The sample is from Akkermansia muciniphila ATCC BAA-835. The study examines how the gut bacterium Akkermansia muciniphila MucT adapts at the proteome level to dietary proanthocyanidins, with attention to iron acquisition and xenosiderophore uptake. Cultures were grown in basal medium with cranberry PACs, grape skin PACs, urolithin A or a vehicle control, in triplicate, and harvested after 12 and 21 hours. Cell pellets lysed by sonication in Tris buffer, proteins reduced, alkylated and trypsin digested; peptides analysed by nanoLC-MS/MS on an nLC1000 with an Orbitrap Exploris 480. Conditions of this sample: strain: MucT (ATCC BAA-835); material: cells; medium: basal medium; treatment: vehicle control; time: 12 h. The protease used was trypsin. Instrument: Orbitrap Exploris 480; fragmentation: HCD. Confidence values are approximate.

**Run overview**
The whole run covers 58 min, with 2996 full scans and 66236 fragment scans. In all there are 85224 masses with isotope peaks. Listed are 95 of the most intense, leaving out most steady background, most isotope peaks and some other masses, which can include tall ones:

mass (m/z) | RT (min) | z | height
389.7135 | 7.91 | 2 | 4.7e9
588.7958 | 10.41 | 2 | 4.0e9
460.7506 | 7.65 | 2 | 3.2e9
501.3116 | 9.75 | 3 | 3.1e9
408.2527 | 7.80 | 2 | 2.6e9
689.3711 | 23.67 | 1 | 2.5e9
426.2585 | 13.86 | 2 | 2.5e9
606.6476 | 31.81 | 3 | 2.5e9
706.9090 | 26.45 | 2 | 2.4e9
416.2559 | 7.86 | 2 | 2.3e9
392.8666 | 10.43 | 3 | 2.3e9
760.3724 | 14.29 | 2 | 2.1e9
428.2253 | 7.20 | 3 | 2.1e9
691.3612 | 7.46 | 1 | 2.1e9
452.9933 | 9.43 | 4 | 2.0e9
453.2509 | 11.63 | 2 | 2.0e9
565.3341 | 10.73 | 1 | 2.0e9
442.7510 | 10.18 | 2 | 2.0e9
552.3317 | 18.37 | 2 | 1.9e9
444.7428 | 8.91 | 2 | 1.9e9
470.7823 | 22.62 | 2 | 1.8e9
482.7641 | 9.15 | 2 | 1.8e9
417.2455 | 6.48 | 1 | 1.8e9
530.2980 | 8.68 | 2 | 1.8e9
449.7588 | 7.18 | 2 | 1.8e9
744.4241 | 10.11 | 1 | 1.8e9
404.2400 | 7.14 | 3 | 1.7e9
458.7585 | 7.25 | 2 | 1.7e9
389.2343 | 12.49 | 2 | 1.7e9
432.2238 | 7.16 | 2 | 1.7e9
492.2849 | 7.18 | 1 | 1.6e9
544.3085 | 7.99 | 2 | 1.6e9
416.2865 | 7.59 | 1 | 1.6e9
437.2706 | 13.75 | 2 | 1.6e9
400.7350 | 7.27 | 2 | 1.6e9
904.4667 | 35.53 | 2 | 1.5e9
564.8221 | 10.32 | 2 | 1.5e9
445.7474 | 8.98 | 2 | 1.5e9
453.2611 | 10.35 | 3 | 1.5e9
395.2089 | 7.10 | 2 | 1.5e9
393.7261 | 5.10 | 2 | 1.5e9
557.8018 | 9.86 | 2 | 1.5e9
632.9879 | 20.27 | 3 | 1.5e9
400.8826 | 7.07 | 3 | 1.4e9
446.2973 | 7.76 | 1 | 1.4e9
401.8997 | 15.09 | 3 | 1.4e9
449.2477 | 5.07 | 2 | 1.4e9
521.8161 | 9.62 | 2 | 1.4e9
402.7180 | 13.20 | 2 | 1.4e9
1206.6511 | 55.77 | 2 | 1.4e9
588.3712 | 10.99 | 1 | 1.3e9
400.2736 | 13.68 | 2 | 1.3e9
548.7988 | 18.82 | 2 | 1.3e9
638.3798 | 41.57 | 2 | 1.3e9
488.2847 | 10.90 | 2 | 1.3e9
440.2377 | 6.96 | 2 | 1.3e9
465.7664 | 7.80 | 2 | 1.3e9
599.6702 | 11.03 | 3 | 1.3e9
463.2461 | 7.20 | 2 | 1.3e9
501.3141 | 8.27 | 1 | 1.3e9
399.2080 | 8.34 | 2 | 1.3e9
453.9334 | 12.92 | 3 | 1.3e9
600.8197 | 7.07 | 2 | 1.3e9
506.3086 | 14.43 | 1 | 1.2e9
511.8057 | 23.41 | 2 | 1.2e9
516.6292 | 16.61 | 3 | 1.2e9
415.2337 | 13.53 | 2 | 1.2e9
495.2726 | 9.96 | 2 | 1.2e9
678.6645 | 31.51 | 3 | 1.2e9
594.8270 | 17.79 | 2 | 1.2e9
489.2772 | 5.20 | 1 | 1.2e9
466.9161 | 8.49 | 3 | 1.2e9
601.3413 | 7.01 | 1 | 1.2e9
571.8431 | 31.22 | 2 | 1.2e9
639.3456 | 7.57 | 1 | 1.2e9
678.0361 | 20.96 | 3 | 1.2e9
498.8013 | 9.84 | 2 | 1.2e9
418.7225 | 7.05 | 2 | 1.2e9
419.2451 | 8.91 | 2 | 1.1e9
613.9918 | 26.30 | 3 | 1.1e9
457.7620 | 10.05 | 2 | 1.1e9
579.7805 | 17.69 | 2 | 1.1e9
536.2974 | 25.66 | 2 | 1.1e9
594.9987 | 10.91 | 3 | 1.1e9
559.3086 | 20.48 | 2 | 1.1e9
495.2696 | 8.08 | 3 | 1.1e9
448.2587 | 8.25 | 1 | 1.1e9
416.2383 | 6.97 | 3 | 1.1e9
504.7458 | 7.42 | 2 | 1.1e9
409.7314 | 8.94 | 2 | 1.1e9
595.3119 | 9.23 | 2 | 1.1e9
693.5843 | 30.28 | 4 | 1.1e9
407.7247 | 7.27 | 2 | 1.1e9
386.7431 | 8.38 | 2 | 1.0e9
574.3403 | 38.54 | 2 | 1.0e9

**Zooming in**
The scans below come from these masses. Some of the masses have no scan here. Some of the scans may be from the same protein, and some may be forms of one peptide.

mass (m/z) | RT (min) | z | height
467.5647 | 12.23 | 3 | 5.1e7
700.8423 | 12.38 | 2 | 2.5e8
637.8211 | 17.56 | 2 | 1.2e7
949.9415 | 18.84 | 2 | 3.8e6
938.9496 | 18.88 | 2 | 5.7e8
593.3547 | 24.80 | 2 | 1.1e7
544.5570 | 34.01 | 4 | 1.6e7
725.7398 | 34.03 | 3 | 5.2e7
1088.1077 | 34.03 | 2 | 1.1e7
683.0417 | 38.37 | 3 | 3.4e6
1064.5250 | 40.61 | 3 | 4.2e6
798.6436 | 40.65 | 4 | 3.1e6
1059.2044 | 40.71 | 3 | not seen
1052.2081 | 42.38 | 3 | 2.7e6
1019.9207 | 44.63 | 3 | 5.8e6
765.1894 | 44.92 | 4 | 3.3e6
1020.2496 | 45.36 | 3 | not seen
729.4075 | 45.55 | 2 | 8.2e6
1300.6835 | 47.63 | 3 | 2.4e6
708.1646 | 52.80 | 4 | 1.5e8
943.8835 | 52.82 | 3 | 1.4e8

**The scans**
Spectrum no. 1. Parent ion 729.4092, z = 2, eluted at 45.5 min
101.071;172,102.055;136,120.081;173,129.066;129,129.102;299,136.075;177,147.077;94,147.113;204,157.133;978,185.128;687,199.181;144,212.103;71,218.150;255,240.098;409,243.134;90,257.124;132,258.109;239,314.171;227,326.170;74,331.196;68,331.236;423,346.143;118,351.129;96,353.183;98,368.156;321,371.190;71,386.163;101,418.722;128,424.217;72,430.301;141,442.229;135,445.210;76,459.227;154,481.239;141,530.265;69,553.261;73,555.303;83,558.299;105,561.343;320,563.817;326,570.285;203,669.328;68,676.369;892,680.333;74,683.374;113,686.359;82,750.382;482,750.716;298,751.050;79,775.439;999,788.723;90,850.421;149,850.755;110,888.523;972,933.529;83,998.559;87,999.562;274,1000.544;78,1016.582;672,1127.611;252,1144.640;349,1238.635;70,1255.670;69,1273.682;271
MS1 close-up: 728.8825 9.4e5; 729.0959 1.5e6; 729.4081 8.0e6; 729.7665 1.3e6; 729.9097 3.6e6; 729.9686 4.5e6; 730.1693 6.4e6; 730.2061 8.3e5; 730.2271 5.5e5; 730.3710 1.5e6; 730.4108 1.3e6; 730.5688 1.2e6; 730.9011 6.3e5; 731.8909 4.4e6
Assignments:
147.113: y1 +K
218.150: y2 +A
331.236: y3 +L
430.301: y4 +V
561.343: y5 +M
676.369: y6 +D
775.439: y7 +V
888.523: y8 +L
1016.582: y9 +Q
1144.640: y10 +Q
1273.682: y11 +E
185.128: b2 +AL
314.171: b3 +E
442.229: b4 +Q
570.285: b5 +Q
683.374: b6 +L
129.102: y1-H2O
999.562: y9-NH3
1127.611: y10-NH3
563.817: y10-H2O++
1255.670: y11-H2O
424.217: b4-H2O
553.261: b5-NH3
157.133: a2
240.098: int. EQ-H2O
243.134: int. LE
257.124: int. QQ
258.109: int. EQ
346.143: int. VDM
353.183: int. LEQ-H2O
371.190: int. LEQ
445.210: int. VDMV
459.227: int. LVDM
101.071: immonium Q
102.055: immonium E
Peptide matches:
1) ALEQQLVDMVLAK | confident

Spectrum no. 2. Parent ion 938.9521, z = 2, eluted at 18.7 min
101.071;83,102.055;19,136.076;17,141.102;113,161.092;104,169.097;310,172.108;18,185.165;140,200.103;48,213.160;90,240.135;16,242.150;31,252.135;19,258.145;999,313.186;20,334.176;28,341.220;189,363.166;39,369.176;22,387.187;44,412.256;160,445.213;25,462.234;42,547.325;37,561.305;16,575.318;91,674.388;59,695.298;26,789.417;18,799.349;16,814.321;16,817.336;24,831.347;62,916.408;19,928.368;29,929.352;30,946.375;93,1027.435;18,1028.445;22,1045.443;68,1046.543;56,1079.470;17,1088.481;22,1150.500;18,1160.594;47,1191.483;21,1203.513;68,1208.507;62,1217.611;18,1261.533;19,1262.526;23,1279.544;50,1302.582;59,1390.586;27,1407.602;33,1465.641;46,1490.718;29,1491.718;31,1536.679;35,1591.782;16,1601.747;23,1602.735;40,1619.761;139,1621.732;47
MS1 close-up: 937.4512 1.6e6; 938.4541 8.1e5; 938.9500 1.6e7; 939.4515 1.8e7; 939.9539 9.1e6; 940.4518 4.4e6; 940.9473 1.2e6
Assignments:
161.092: y2 +AA
258.145: y3 +P
387.187: y4 +E
831.347: y9
1088.481: y11 +KE
1203.513: y12 +D
1302.582: y13 +V
1465.641: y14 +Y
1536.679: y15 +A
213.160: b2 +VI
341.220: b3 +Q
412.256: b4 +A
575.318: b5 +Y
674.388: b6 +V
789.417: b7 +D
1046.543: b9 +KE
1160.594: b10 +N
1217.611: b11 +G
1490.718: b14 +GSE
1619.761: b15 +E
240.135: y3-H2O
369.176: y4-H2O
814.321: y9-NH3
1601.747: b15-H2O
1602.735: b15-NH3
185.165: a2
547.325: a5
141.102: int. PA-CO
169.097: int. PA
172.108: int. QA-CO
200.103: int. QA
242.150: int. IQ
313.186: int. IQA
334.176: int. AYV
363.166: int. QAY
462.234: int. QAYV
101.071: immonium Q
102.055: immonium E
136.076: immonium Y
1491.718: b14 isotope
Peptide matches:
1) VIQAYVDKENGGSEEPAA | confident

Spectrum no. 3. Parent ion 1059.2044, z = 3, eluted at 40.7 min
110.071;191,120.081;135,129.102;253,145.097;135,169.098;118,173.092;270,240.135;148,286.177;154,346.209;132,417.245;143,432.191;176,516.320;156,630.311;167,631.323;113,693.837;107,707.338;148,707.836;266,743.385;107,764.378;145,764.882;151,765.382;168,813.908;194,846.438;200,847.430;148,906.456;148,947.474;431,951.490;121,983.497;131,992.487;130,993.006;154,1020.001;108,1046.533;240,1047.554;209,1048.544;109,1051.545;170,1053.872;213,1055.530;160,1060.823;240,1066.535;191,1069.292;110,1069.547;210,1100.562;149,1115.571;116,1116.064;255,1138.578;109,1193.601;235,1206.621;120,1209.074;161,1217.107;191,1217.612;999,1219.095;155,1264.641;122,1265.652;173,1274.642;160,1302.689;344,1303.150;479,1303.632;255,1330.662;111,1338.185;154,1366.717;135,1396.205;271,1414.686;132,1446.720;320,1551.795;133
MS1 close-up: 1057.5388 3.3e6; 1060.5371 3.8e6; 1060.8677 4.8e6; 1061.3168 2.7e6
Assignments:
145.097: y3++ +AAK
346.209: y4 +G
417.245: y5 +A
516.320: y6 +V
846.438: y10
947.474: y11 +T
1046.533: y12 +V
1193.601: y13 +F
1264.641: y14 +A
1217.107: y25++
173.092: b2 +TA
286.177: b3 +L
630.311: b7
743.385: b8 +L
707.338: b14++
1330.662: b27++
129.102: y1-H2O
983.497: b20-NH3++
110.071: immonium H
120.081: immonium F
1265.652: y14 isotope
Peptide matches:
1) TALTDAGLPDIGEHLVGQTAFVTGASDVAGAAK with a sodium ion in place of a proton (+21.982 Da) (unlocalised) | tentative

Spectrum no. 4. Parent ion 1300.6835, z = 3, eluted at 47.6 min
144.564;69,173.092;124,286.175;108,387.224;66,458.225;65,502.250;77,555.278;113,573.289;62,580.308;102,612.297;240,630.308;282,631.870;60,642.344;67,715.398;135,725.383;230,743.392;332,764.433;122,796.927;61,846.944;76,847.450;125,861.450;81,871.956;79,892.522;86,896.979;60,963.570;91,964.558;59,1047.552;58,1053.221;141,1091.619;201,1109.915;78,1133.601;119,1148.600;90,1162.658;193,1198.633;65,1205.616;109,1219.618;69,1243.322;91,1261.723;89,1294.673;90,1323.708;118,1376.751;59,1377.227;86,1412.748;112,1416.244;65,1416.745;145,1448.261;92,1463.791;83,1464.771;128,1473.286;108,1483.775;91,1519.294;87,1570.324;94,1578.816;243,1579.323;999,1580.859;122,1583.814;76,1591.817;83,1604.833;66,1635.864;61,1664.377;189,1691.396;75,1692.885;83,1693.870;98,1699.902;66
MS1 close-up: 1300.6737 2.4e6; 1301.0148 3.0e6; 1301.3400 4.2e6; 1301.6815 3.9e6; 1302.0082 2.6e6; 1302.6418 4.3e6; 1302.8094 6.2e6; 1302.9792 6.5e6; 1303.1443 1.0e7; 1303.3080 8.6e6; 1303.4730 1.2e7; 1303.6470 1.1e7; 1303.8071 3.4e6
Assignments:
580.308: y5
764.433: y7 +AI
892.522: y8 +K
963.570: y9 +A
1091.619: y11 +GA
1162.658: y12 +A
1261.723: y13 +V
1376.751: y14 +D
1463.791: y15 +S
1591.817: y17 +GA
1692.885: y18 +T
846.944: y18++
1198.633: y25++
1323.708: y27++ +HL
1416.745: y29++ +GE
1473.286: y30++ +I
1579.323: y32++ +PD
1635.864: y33++ +L
1664.377: y34++ +G
1699.902: y35++ +A
1205.616: y37+++ +TD
173.092: b2 +TA
286.175: b3 +L
387.224: b4 +T
502.250: b5 +D
573.289: b6 +A
630.308: b7 +G
743.392: b8 +L
1047.552: y22-NH3++
1464.771: y30-NH3++
1570.324: y32-H2O++
1691.396: y35-NH3++
555.278: b6-H2O
612.297: b7-H2O
725.383: b8-H2O
715.398: a8
1294.673: parent-H2O+++
847.450: y18++ isotope
Peptide matches:
1) TALTDAGLPDIGEHLVGQ(deam)TAFVTGASDVAGAAKAINTFAK | doubtful
2) TALTDAGLPDIGEHLVGQTAFVTGASDVAGAAKAINTFAK with an M+1 precursor | doubtful
Deamidation and a 13C precursor both add about 1 Da.

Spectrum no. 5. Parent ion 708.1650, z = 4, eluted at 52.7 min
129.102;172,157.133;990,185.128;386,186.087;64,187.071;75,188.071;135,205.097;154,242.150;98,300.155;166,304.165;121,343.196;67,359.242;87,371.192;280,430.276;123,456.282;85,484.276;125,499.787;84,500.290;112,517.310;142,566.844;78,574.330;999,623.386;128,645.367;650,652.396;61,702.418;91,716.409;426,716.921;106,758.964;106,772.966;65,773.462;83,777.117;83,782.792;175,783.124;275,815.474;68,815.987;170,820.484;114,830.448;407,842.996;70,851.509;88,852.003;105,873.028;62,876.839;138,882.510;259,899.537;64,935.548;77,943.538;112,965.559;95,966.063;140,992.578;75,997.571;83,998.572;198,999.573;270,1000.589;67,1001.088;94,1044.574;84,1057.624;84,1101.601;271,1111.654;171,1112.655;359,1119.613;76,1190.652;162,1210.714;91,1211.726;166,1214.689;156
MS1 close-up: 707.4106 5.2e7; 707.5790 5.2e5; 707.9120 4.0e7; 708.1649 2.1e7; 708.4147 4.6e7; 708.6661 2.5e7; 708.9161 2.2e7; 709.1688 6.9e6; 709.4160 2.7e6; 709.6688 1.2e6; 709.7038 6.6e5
Assignments:
359.242: y3 +LAR
430.276: y4 +A
517.310: y5 +S
574.330: y6 +G
645.367: y7 +A
716.409: y8 +A
830.448: y9 +N
943.538: y10 +I
1044.574: y11 +T
1101.601: y12 +G
1214.689: y13 +L
820.484: y17++
998.572: y20++ +DQL
782.792: y23+++ +PPR
882.510: y26+++ +GEL
185.128: b2 +AI
242.150: b3 +G
371.192: b4 +E
484.276: b5 +L
1190.652: b11
1000.589: b19++
1057.624: b20++ +N
500.290: y5-NH3
935.548: b18-NH3++
157.133: a2
343.196: a4
456.282: a5
186.087: int. NA
187.071: int. GE
300.155: int. IGE
783.124: y23+++ isotope
1001.088: b19++ isotope
Peptide matches:
1) AIGELPPRDQLLAKLLGTINAAGSALAR | confident

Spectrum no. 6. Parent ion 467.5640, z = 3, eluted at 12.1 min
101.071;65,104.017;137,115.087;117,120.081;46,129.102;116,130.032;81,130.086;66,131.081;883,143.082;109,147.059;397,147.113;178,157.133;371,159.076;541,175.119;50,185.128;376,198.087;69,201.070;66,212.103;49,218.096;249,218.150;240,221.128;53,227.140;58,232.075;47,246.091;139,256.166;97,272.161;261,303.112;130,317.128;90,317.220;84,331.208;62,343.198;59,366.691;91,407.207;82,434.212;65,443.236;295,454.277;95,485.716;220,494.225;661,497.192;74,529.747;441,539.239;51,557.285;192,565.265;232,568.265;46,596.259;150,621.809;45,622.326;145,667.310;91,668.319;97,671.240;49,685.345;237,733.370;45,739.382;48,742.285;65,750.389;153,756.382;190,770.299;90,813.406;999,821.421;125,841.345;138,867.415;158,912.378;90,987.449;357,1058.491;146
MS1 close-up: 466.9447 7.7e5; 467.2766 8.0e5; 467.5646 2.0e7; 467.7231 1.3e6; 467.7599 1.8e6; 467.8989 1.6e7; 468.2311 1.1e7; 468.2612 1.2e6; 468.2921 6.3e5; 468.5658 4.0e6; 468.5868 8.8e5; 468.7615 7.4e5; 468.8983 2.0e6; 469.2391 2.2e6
Assignments:
147.113: y1 +K
218.150: y2 +A
317.220: y3 +V
454.277: y4 +H
557.285: y5 +C
685.345: y6 +Q
756.382: y7 +A
813.406: y8 +G
407.207: y8++
987.449: y9 +C(pam)
494.225: y9++
1058.491: y10 +A
529.747: y10++
565.265: y11++ +A
621.809: y12++ +L
159.076: b2 +SA
272.161: b3 +L
343.198: b4 +A
129.102: y1-H2O
130.086: y1-NH3
668.319: y6-NH3
485.716: y9-NH3++
131.081: a2
115.087: int. AA-CO
143.082: int. AA
157.133: int. AL-CO
185.128: int. AL
218.096: int. AC(pam)-CO
232.075: int. C(pam)G
246.091: int. AC(pam)
256.166: int. ALA
303.112: int. AC(pam)G
317.128: int. AAC(pam)
101.071: immonium Q
Peptide matches:
1) SALAAC(pam)GAQCHVAK | fairly confident

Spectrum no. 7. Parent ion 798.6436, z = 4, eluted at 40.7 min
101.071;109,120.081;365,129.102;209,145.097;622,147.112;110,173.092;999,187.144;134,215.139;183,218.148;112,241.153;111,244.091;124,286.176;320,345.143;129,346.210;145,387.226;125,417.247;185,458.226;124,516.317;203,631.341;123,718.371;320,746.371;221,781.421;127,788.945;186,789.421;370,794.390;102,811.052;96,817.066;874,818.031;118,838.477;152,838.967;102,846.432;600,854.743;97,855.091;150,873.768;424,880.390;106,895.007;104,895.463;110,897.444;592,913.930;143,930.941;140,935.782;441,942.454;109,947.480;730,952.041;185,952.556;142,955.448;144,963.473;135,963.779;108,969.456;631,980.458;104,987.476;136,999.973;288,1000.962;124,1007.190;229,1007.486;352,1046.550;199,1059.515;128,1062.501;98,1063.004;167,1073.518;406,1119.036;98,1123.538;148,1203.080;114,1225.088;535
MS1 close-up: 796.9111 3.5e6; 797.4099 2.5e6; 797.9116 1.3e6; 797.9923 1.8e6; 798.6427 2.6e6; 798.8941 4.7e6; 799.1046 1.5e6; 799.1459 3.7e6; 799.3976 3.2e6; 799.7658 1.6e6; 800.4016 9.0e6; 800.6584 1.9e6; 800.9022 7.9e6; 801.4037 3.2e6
Assignments:
147.112: y1 +K
218.148: y2 +A
145.097: y3++ +A
346.210: y4 +G
417.247: y5 +A
516.317: y6 +V
631.341: y7 +D
718.371: y8 +S
789.421: y9 +A
846.432: y10 +G
947.480: y11 +T
1046.550: y12 +V
1062.501: y22++
1119.036: y23++ +I
746.371: y23+++
1225.088: y25++ +PD
817.066: y25+++
854.743: y26+++ +L
873.768: y27+++ +G
897.444: y28+++ +A
935.782: y29+++ +D
969.456: y30+++ +T
173.092: b2 +TA
286.176: b3 +L
387.226: b4 +T
913.930: b18++
999.973: b20++ +TA
1073.518: b21++ +F
129.102: y1-H2O
955.448: b19-H2O++
794.390: parent-NH3++++
187.144: int. LT-CO
215.139: int. LT
244.091: int. DAG
345.143: int. TDAG
101.071: immonium Q
120.081: immonium F
1063.004: y22++ isotope
Peptide matches:
1) TALTDAGLPDIGEHLVGQTAFVTGASDVAGAAK and a calcium ion in place of two protons (+37.947 Da), position not fixed by the fragments | fairly confident

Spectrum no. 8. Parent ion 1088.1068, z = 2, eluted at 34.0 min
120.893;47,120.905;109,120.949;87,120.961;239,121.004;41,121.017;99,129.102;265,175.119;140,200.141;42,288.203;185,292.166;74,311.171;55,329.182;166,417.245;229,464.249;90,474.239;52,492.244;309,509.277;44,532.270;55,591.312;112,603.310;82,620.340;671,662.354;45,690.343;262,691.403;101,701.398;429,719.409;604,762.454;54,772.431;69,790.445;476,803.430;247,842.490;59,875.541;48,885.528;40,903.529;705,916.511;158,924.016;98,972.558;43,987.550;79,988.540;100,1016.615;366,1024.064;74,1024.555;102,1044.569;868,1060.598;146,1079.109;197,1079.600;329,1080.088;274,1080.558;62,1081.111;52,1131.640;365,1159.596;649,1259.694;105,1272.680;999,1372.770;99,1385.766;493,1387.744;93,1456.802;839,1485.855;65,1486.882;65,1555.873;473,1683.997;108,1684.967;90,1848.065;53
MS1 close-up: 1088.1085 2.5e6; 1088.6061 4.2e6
Assignments:
175.119: y1 +R
288.203: y2 +I
417.245: y3 +E
532.270: y4 +D
603.310: y5 +A
690.343: y6 +S
803.430: y7 +L
916.511: y8 +I
987.550: y9 +A
1044.569: y10 +G
1159.596: y11 +D
1272.680: y12 +L
1385.766: y13 +I
1456.802: y14 +A
1555.873: y15 +V
842.490: y16++ +K
924.016: y17++ +Y
988.540: y18++ +E
1024.064: y19++ +A
200.141: b2 +KA
329.182: b3 +E
492.244: b4 +Y
620.340: b5 +K
719.409: b6 +V
790.445: b7 +A
903.529: b8 +I
1016.615: b9 +L
1131.640: b10 +D
1259.694: b12 +GA
1485.855: b14 +IL
311.171: b3-H2O
474.239: b4-H2O
701.398: b6-H2O
772.431: b7-H2O
885.528: b8-H2O
464.249: a4
762.454: a7
875.541: a8
1079.109: parent-H2O++
1079.600: parent-NH3++
292.166: int. YK
Peptide matches:
1) KAEYKVAILDGAILSADEIR | confident

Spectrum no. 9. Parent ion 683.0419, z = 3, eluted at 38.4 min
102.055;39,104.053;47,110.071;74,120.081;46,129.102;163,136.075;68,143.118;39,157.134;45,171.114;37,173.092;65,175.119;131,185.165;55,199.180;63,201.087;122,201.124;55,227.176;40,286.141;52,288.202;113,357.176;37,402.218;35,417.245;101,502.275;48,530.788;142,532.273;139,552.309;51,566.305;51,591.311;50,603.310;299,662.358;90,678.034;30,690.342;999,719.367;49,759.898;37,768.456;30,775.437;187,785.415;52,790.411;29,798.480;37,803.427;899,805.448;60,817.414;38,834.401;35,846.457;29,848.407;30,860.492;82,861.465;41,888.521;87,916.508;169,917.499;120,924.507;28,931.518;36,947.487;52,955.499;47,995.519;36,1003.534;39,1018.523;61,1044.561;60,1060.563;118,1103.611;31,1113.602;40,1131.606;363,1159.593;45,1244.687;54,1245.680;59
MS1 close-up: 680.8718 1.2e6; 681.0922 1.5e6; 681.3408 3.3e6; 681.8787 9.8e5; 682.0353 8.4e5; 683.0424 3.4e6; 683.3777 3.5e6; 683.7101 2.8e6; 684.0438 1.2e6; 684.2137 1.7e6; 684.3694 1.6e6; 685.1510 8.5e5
Against scan 8, this peptide measures about 128.10 Da lighter. Recurring here: that scan's y3, y4, y5, y6, y7, y8, y10 and y11. Shifted by that mass: scan 8's b3 to 201.087 (b2 here), b6 to 591.311 (b5 here), b7 to 662.358 (b6 here), b8 to 775.437 (b7 here), b9 to 888.521 (b8 here).
Assignments:
175.119: y1 +R
288.202: y2 +I
417.245: y3 +E
532.273: y4 +D
603.310: y5 +A
690.342: y6 +S
803.427: y7 +L
402.218: y7++
916.508: y8 +I
1044.561: y10 +GA
1159.593: y11 +D
201.087: b2 +AE
591.311: b5 +YKV
662.358: b6 +A
775.437: b7 +I
888.521: b8 +L
1003.534: b9 +D
502.275: b9++
1060.563: b10 +G
530.788: b10++
1131.606: b11 +A
566.305: b11++
1244.687: b12 +I
785.415: y7-H2O
1113.602: b11-H2O
173.092: a2
1103.611: a11
143.118: int. VA-CO
171.114: int. VA
199.180: int. IL-CO
201.124: int. LS
227.176: int. IL
286.141: int. LDG
357.176: int. LDGA
102.055: immonium E
136.075: immonium Y
1245.680: b12 isotope
Peptide matches:
1) AEYKVAILDGAILSADEIR | confident

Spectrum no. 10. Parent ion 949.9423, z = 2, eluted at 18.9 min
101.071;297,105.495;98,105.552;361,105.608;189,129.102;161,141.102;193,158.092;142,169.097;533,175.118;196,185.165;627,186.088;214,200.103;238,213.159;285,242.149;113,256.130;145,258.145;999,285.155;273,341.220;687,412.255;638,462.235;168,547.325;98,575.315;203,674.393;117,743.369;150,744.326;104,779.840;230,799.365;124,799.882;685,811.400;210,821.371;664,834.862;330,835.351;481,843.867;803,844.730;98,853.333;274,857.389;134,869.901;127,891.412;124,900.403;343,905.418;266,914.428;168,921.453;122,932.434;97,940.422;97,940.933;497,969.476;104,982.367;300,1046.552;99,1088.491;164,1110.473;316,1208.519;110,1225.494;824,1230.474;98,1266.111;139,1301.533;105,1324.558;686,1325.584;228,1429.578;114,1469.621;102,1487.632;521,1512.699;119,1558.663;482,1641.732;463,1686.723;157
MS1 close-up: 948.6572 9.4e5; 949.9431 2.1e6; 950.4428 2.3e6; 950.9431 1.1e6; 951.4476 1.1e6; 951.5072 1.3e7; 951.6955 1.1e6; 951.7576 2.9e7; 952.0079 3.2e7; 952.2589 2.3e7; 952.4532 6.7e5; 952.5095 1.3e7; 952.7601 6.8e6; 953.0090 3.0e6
Relative to scan 2, the neutral mass is about 21.98 Da heavier. Recurring here: scan 2's b2, b3, b4, b5, b6, b9 and y3. Shifted by that mass: scan 2's b14 to 1512.699, b15 to 1641.732, y9 to 853.333, y11 to 1110.473, y12 to 1225.494.
Assignments:
258.145: y3 +PAA
853.333: y9
982.367: y10 +E
1110.473: y11 +K
1225.494: y12 +D
1324.558: y13 +V
1487.632: y14 +Y
744.326: y14++
1558.663: y15 +A
779.840: y15++
1686.723: y16 +Q
843.867: y16++
900.403: y17++ +I
213.159: b2 +VI
341.220: b3 +Q
412.255: b4 +A
575.315: b5 +Y
674.393: b6 +V
1046.552: b9 +DKE
1512.699: b14
1641.732: b15 +E
821.371: b15++
869.901: b16++ +P
905.418: b17++ +A
1469.621: y14-H2O
834.862: y16-H2O++
835.351: y16-NH3++
891.412: y17-H2O++
185.165: a2
547.325: a5
940.933: parent-H2O++
141.102: int. PA-CO
169.097: int. PA
200.103: int. QA
242.149: int. IQ
462.235: int. QAYV
101.071: immonium Q
Peptide matches:
1) VIQAYVDKENGGSEEPAA with a sodium ion in place of a proton (+21.982 Da) (unlocalised) | fairly confident

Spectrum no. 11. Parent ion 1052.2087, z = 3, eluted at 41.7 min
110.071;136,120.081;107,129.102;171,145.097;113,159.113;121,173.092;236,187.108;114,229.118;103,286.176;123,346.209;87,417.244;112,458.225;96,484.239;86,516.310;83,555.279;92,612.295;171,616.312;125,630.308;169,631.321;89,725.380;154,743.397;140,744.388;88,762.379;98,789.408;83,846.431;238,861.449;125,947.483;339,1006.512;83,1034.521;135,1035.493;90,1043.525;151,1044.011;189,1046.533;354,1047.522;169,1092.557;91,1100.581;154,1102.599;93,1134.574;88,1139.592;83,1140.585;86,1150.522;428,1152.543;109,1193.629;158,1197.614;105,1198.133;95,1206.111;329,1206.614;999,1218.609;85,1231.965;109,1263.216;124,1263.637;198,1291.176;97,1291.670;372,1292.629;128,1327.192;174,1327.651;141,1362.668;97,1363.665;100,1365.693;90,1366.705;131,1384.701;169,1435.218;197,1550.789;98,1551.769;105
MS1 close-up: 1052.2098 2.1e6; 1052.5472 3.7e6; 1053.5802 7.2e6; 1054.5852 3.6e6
Against scan 7, the neutral mass is about 36.94 Da lighter. The peaks in common include scan 7's y3++, y4, y5, y6, y9, y10, y11 and y12. Moved by the same mass, divided by the ion's charge: that scan's y22++ to 1044.011, y23++ to 1100.581, y25++ to 1206.614.
Assignments:
145.097: y3++ +AAK
346.209: y4 +G
417.244: y5 +A
516.310: y6 +V
789.408: y9 +ASD
846.431: y10 +G
947.483: y11 +T
1046.533: y12 +V
1193.629: y13 +F
1365.693: y15 +TA
1551.769: y17 +GQ(deam)
1044.011: y22++
1100.581: y23++ +I
1206.614: y25++ +PD
1291.670: y27++ +GL
1327.192: y28++ +A
1384.701: y29++ +D
1435.218: y30++ +T
173.092: b2 +TA
286.176: b3 +L
630.308: b7
743.397: b8 +L
129.102: y1-H2O
1006.512: y21-H2O++
1035.493: y22-NH3++
1197.614: y25-H2O++
484.239: b5-H2O
555.279: b6-H2O
612.295: b7-H2O
725.380: b8-H2O
229.118: int. DI
110.071: immonium H
120.081: immonium F
1366.705: y15 isotope
Peptide matches:
1) TALTDAGLPDIGEHLVGQ(deam)TAFVTGASDVAGAAK | leaning
2) TALTDAGLPDIGEHLVGQTAFVTGASDVAGAAK with an M+1 precursor | doubtful
Deamidation and a 13C precursor both add about 1 Da.

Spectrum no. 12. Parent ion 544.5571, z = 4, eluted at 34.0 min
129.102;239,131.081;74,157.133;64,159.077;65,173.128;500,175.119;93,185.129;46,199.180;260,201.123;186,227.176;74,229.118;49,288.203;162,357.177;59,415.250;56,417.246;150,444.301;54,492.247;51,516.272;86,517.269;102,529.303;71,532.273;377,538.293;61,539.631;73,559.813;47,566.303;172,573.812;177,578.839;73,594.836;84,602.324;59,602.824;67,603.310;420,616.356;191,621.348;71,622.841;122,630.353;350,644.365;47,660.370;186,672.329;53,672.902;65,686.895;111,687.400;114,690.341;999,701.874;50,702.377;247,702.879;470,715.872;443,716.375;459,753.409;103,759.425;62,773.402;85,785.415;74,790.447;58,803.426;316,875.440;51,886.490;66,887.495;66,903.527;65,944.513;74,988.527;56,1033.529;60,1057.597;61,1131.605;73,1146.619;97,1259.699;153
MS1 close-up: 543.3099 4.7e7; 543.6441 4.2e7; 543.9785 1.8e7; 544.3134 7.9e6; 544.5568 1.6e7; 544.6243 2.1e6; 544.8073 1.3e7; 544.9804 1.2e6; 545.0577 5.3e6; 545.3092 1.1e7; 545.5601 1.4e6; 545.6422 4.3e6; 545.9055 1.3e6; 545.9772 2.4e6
Same neutral mass as scan 8, at another charge and at about the same time. Shared peaks include scan 8's b12, y1, y2, y3, y4, y5, y6 and y7.
Assignments:
175.119: y1 +R
288.203: y2 +I
417.246: y3 +E
532.273: y4 +D
603.310: y5 +A
690.341: y6 +S
803.426: y7 +L
492.247: b4
790.447: b7 +KVA
903.527: b8 +I
594.836: b11++ +LDG
1259.699: b12 +A
630.353: b12++
686.895: b13++ +I
944.513: b18++
672.329: y6-H2O
785.415: y7-H2O
602.324: b5-H2O
702.377: b6-NH3
621.348: b12-H2O++
131.081: int. SA-CO
157.133: int. AI-CO
159.077: int. SA
173.128: int. LS-CO
185.129: int. AI
199.180: int. IL-CO
201.123: int. LS
227.176: int. IL
229.118: int. LD
357.177: int. LDGA
687.400: b13++ isotope
Peptide matches:
1) KAEYKVAILDGAILSADEIR | confident

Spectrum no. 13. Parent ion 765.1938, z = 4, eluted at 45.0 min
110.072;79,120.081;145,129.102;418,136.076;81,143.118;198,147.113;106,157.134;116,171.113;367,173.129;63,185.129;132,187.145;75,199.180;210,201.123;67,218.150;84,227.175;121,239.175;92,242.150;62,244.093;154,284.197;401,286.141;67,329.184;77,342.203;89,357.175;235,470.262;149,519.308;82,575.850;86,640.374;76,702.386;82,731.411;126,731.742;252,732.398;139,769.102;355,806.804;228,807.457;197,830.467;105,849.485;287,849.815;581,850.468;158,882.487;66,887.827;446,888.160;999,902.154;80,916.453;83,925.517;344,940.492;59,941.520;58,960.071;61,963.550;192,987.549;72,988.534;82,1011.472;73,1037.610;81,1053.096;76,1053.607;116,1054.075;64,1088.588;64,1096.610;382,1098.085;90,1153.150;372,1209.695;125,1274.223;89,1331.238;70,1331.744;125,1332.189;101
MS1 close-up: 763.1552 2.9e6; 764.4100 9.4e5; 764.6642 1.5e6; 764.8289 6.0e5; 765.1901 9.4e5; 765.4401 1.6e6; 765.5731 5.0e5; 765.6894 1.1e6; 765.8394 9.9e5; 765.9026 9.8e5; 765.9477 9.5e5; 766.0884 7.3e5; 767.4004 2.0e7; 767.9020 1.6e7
Assignments:
147.113: y1 +K
218.150: y2 +A
1037.610: y9
519.308: y9++
575.850: y10++ +L
960.071: y17++
1053.096: y19++ +AD
702.386: y19+++
1096.610: y20++ +S
731.411: y20+++
1153.150: y21++ +L
769.102: y21+++
1209.695: y22++ +I
806.804: y22+++
830.467: y23+++ +A
849.485: y24+++ +G
1331.238: y25++ +D
887.827: y25+++
925.517: y26+++ +L
171.113: b2 +VA
284.197: b3 +I
640.374: b7
129.102: y1-H2O
201.123: y2-NH3
143.118: a2
157.134: int. AI-CO
185.129: int. AI
199.180: int. IL-CO
227.175: int. IL
242.150: int. QL
244.093: int. DQ
286.141: int. LDG
342.203: int. ILD
357.175: int. DQL
470.262: int. DQLL
731.742: y20+++ isotope
849.815: y24+++ isotope
888.160: y25+++ isotope
1331.744: y25++ isotope
Peptide matches:
1) VAILDGAILSADEIRAIGELPPRDQLLAK | fairly confident

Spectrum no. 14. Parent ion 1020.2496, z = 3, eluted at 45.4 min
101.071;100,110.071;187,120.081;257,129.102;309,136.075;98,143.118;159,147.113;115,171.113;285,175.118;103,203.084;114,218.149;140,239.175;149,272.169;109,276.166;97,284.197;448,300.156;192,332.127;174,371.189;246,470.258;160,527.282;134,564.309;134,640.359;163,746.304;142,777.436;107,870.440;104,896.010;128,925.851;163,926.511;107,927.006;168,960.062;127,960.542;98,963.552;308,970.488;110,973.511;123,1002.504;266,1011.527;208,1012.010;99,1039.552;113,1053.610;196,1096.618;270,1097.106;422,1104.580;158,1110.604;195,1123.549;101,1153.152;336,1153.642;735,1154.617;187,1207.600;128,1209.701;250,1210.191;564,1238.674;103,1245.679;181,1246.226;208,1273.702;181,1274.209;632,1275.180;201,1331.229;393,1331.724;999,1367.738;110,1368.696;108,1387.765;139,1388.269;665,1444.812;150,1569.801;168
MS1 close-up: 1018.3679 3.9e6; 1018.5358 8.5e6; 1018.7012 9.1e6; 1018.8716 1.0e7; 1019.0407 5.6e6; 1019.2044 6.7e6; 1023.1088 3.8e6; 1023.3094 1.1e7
Assignments:
147.113: y1 +K
218.149: y2 +A
960.542: y17++
1097.106: y20++ +SAD
1153.642: y21++ +L
1210.191: y22++ +I
1274.209: y24++ +GA
1331.724: y25++ +D
1388.269: y26++ +L
925.851: y26+++
1444.812: y27++ +I
171.113: b2 +VA
284.197: b3 +I
640.359: b7
129.102: y1-H2O
143.118: a2
300.156: int. IGE
Peptide matches:
1) VAILDGAILSADEIRAIGELPPRDQ(deam)LLAK | doubtful

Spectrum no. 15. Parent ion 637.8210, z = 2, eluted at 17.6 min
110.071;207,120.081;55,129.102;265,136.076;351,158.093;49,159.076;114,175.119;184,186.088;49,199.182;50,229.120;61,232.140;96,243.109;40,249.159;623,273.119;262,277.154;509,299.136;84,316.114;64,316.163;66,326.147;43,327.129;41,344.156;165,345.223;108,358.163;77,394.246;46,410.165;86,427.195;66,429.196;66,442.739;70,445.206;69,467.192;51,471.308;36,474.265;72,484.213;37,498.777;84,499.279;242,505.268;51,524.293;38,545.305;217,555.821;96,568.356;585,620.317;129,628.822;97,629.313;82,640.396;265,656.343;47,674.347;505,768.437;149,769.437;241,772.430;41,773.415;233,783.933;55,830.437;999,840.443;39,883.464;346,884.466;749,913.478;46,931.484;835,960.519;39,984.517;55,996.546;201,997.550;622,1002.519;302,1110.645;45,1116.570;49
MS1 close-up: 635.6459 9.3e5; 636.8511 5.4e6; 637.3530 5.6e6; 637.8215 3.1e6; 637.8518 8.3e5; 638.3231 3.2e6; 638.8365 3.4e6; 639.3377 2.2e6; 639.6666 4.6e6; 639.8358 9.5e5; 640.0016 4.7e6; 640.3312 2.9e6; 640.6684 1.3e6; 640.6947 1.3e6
Assignments:
175.119: y1 +R
232.140: y2 +G
345.223: y3 +I
474.265: y4 +E
545.305: y5 +A
674.347: y6 +E
773.415: y7 +V
830.437: y8 +G
931.484: y9 +T
1002.519: y10 +A
1116.570: y11 +N
159.076: b2 +TG
273.119: b3 +N
344.156: b4 +A
445.206: b5 +T
158.093: y1-NH3
656.343: y6-H2O
913.478: y9-H2O
984.517: y10-H2O
326.147: b4-H2O
327.129: b4-NH3
427.195: b5-H2O
484.213: b6-H2O
316.163: a4
628.822: parent-H2O++
629.313: parent-NH3++
186.088: int. NA
229.120: int. VE
243.109: int. GNA
429.196: int. VEAE
Peptide matches:
1) TGNATGVEAEIGR | confident
Probable co-eluting peptide: YLIDEAPPAKR, 2+, precursor 636.85. Ions: b2 277.154, b4 505.268, y5 568.356, y7 768.437, y8 883.464, y9 996.546

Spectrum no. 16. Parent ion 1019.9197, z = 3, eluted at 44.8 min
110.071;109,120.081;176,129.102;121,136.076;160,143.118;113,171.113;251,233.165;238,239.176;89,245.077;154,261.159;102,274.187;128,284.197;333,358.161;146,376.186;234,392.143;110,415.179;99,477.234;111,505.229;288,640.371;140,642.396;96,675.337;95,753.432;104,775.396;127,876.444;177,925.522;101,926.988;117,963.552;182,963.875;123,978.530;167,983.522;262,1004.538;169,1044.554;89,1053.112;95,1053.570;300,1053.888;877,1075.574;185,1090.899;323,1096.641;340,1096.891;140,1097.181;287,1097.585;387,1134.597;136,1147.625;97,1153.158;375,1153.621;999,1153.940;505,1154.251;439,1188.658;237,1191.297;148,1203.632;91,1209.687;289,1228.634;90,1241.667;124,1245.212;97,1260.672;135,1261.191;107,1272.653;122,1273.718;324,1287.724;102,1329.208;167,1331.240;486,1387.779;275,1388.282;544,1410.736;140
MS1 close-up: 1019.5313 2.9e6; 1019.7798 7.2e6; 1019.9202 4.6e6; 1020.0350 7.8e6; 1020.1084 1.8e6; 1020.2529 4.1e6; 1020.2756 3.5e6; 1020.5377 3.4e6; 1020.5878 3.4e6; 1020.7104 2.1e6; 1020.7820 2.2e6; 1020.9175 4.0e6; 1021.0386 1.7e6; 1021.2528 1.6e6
Same neutral mass as scan 13, at another charge and at about the same time. Recurring here: that scan's b2, b3, b7, y21++, y22++, y25++ and y26+++.
Assignments:
1153.158: y21++
1209.687: y22++ +I
1245.212: y23++ +A
1273.718: y24++ +G
1331.240: y25++ +D
1387.779: y26++ +L
925.522: y26+++
171.113: b2 +VA
284.197: b3 +I
640.371: b7
129.102: y1-H2O
143.118: a2
1388.282: y26++ isotope
Peptide matches:
1) VAILDGAILSADEIRAIGELPPRDQLLAK | fairly confident
Probable co-eluting peptide: LFDELGIEPEIYHLNEAHGLAAAFHVLAKTGSVEEVR, 4+, precursor 1019.53. Ions: b2 261.159, y2 274.187, b3 376.186, b4 505.229, b6 675.337, y7 775.396, y8 876.444, y9 1004.538, y10 1075.574, y11 1188.658, y12 1287.724

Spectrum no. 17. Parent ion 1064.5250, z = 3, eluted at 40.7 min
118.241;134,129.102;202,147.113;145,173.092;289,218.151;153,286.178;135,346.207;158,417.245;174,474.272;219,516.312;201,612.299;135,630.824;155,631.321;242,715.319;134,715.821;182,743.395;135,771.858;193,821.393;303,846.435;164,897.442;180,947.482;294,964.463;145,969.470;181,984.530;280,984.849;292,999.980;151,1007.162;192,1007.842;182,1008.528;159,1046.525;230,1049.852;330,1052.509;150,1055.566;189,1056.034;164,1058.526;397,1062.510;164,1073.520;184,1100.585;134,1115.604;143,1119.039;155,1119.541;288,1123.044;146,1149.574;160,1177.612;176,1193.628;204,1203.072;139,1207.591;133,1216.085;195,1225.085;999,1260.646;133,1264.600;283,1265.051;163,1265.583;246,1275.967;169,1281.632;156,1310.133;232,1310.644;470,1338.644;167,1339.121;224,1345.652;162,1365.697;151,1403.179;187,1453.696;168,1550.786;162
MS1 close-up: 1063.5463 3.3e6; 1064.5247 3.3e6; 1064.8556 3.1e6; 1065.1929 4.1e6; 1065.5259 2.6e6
The same neutral mass as scan 7, at another charge and at about the same time. The peaks in common include scan 7's y5, y6, y10, y11, y22++, y23++, y25++ and y30+++.
Assignments:
147.113: y1 +K
218.151: y2 +A
346.207: y4 +GA
417.245: y5 +A
516.312: y6 +V
846.435: y10
947.482: y11 +T
1193.628: y13 +FV
1365.697: y15 +TA
1550.786: y17 +GQ
1062.510: y22++
1119.039: y23++ +I
1225.085: y25++ +PD
1281.632: y26++ +L
1310.133: y27++ +G
1345.652: y28++ +A
1403.179: y29++ +D
1453.696: y30++ +T
969.470: y30+++
1007.162: y31+++ +L
173.092: b2 +TA
286.178: b3 +L
743.395: b8
715.319: b14++
771.858: b15++ +L
821.393: b16++ +V
964.463: b19++ +GQT
999.980: b20++ +A
1073.520: b21++ +F
1123.044: b22++ +V
1338.644: b27++
129.102: y1-H2O
1216.085: y25-H2O++
612.299: b7-H2O
1058.526: parent-H2O+++
715.821: b14++ isotope
1119.541: y23++ isotope
1310.644: y27++ isotope
Peptide matches:
1) TALTDAGLPDIGEHLVGQTAFVTGASDVAGAAK, carrying a calcium ion in place of two protons (+37.947 Da) at an undetermined site | fairly confident

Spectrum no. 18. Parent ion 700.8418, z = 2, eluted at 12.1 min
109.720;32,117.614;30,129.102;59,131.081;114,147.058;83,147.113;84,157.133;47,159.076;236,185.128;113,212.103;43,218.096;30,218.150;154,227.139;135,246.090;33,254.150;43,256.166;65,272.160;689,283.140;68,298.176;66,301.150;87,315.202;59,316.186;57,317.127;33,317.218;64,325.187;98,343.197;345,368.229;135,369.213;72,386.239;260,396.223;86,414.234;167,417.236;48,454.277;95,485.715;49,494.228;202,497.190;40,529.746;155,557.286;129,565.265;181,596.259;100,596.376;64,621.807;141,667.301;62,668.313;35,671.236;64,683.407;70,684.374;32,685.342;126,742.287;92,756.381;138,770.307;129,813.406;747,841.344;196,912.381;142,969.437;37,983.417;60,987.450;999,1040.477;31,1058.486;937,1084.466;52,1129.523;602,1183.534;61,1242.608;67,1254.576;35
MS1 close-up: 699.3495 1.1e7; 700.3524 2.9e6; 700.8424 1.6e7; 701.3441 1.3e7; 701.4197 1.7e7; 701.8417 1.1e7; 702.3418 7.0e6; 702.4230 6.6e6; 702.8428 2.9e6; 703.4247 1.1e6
Same neutral mass as scan 6, at another charge and at about the same time. The peaks in common include that scan's y7, y8, y9, y9++, y10, y10++, y11++ and y12++.
Assignments:
147.113: y1 +K
218.150: y2 +A
317.218: y3 +V
454.277: y4 +H
557.286: y5 +C
685.342: y6 +Q
756.381: y7 +A
813.406: y8 +G
987.450: y9 +C(pam)
494.228: y9++
1058.486: y10 +A
529.746: y10++
1129.523: y11 +A
565.265: y11++
1242.608: y12 +L
621.807: y12++
159.076: b2 +SA
272.160: b3 +L
343.197: b4 +A
414.234: b5 +A
1084.466: b11
1183.534: b12 +V
1254.576: b13 +A
129.102: y1-H2O
668.313: y6-NH3
485.715: y9-NH3++
254.150: b3-H2O
325.187: b4-H2O
396.223: b5-H2O
131.081: a2
315.202: a4
386.239: a5
157.133: int. AL-CO
185.128: int. AL
218.096: int. AC(pam)-CO
246.090: int. AC(pam)
256.166: int. ALA
317.127: int. AAC(pam)
Peptide matches:
1) SALAAC(pam)GAQCHVAK | fairly confident

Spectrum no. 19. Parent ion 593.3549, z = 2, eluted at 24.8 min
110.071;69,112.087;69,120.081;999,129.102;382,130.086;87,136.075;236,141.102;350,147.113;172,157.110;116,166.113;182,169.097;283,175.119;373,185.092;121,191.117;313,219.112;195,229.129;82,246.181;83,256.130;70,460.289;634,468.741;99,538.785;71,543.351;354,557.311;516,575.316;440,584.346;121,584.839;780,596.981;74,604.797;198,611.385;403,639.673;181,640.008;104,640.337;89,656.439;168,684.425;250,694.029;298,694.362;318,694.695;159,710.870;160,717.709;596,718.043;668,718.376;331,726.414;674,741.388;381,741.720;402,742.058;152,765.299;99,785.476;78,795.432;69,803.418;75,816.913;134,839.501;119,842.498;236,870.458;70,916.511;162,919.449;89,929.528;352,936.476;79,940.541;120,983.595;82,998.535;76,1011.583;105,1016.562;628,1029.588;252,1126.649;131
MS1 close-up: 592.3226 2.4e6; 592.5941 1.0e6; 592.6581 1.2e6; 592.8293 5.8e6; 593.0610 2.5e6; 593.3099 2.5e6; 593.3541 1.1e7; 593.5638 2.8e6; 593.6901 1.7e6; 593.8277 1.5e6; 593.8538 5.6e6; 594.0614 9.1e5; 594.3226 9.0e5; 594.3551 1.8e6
Assignments:
175.119: y1 +R
460.289: y4 +LTA
575.316: y5 +D
803.418: y7 +ID
916.511: y8 +I
1029.588: y9 +I
611.385: b5
726.414: b6 +D
839.501: b7 +L
940.541: b8 +T
1011.583: b9 +A
157.110: y1-H2O
229.129: y2-NH3
557.311: y5-H2O
584.346: parent-H2O++
584.839: parent-NH3++
112.087: immonium R-NH3
Peptide matches:
1) RIIIDDLTAR | confident

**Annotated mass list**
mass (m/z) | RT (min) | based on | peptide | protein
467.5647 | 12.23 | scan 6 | SALAAC(pam)GAQCHVAK | rplJ
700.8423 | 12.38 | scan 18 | SALAAC(pam)GAQCHVAK | rplJ
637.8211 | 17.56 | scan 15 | TGNATGVEAEIGR | Uncharacterized protein (B2UPT9)
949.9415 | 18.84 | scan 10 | VIQAYVDKENGGSEEPAA, carrying a sodium ion in place of a proton (+21.982 Da) at an undetermined site | rplJ
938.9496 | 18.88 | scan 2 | VIQAYVDKENGGSEEPAA | rplJ
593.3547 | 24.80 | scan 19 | RIIIDDLTAR | rplJ
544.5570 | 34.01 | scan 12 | KAEYKVAILDGAILSADEIR | rplJ
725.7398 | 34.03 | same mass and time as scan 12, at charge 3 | KAEYKVAILDGAILSADEIR | rplJ
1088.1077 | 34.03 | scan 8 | KAEYKVAILDGAILSADEIR | rplJ
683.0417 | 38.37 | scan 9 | AEYKVAILDGAILSADEIR | rplJ
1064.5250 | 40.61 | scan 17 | TALTDAGLPDIGEHLVGQTAFVTGASDVAGAAK, carrying a calcium ion in place of two protons (+37.947 Da) at an undetermined site | rplJ
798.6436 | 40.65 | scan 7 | TALTDAGLPDIGEHLVGQTAFVTGASDVAGAAK, carrying a calcium ion in place of two protons (+37.947 Da) at an undetermined site | rplJ
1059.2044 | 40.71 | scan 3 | TALTDAGLPDIGEHLVGQTAFVTGASDVAGAAK with a sodium ion in place of a proton (+21.982 Da); the site is not settled (only a guess) | rplJ, if the peptide is right
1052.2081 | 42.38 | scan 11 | TALTDAGLPDIGEHLVGQ(deam)TAFVTGASDVAGAAK (uncertain) | rplJ
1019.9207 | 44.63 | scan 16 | VAILDGAILSADEIRAIGELPPRDQLLAK | rplJ
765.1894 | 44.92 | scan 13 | VAILDGAILSADEIRAIGELPPRDQLLAK | rplJ
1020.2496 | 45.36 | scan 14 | VAILDGAILSADEIRAIGELPPRDQ(deam)LLAK (only a guess) | rplJ, if the peptide is right
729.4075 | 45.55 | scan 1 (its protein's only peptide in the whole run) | ALEQQLVDMVLAK | Biopolymer transporter ExbD (B2UMS2) (rests on one peptide)
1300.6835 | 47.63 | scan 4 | TALTDAGLPDIGEHLVGQ(deam)TAFVTGASDVAGAAKAINTFAK (only a guess) | rplJ, if the peptide is right
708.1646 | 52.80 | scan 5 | AIGELPPRDQLLAKLLGTINAAGSALAR | rplJ
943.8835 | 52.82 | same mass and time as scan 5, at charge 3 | AIGELPPRDQLLAKLLGTINAAGSALAR | rplJ

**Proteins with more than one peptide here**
- Scans 2, 5, 6, 7, 8, 9, 10, 11, 12, 13, 16, 17, 18 and 19: 8 peptides of Large ribosomal subunit protein uL10 (rplJ, B2UQY4). These scans cover residues 6-15, 40-53, 59-91 and 102-167 of its 167 residues. Scans 3, 4 and 14 may belong here too.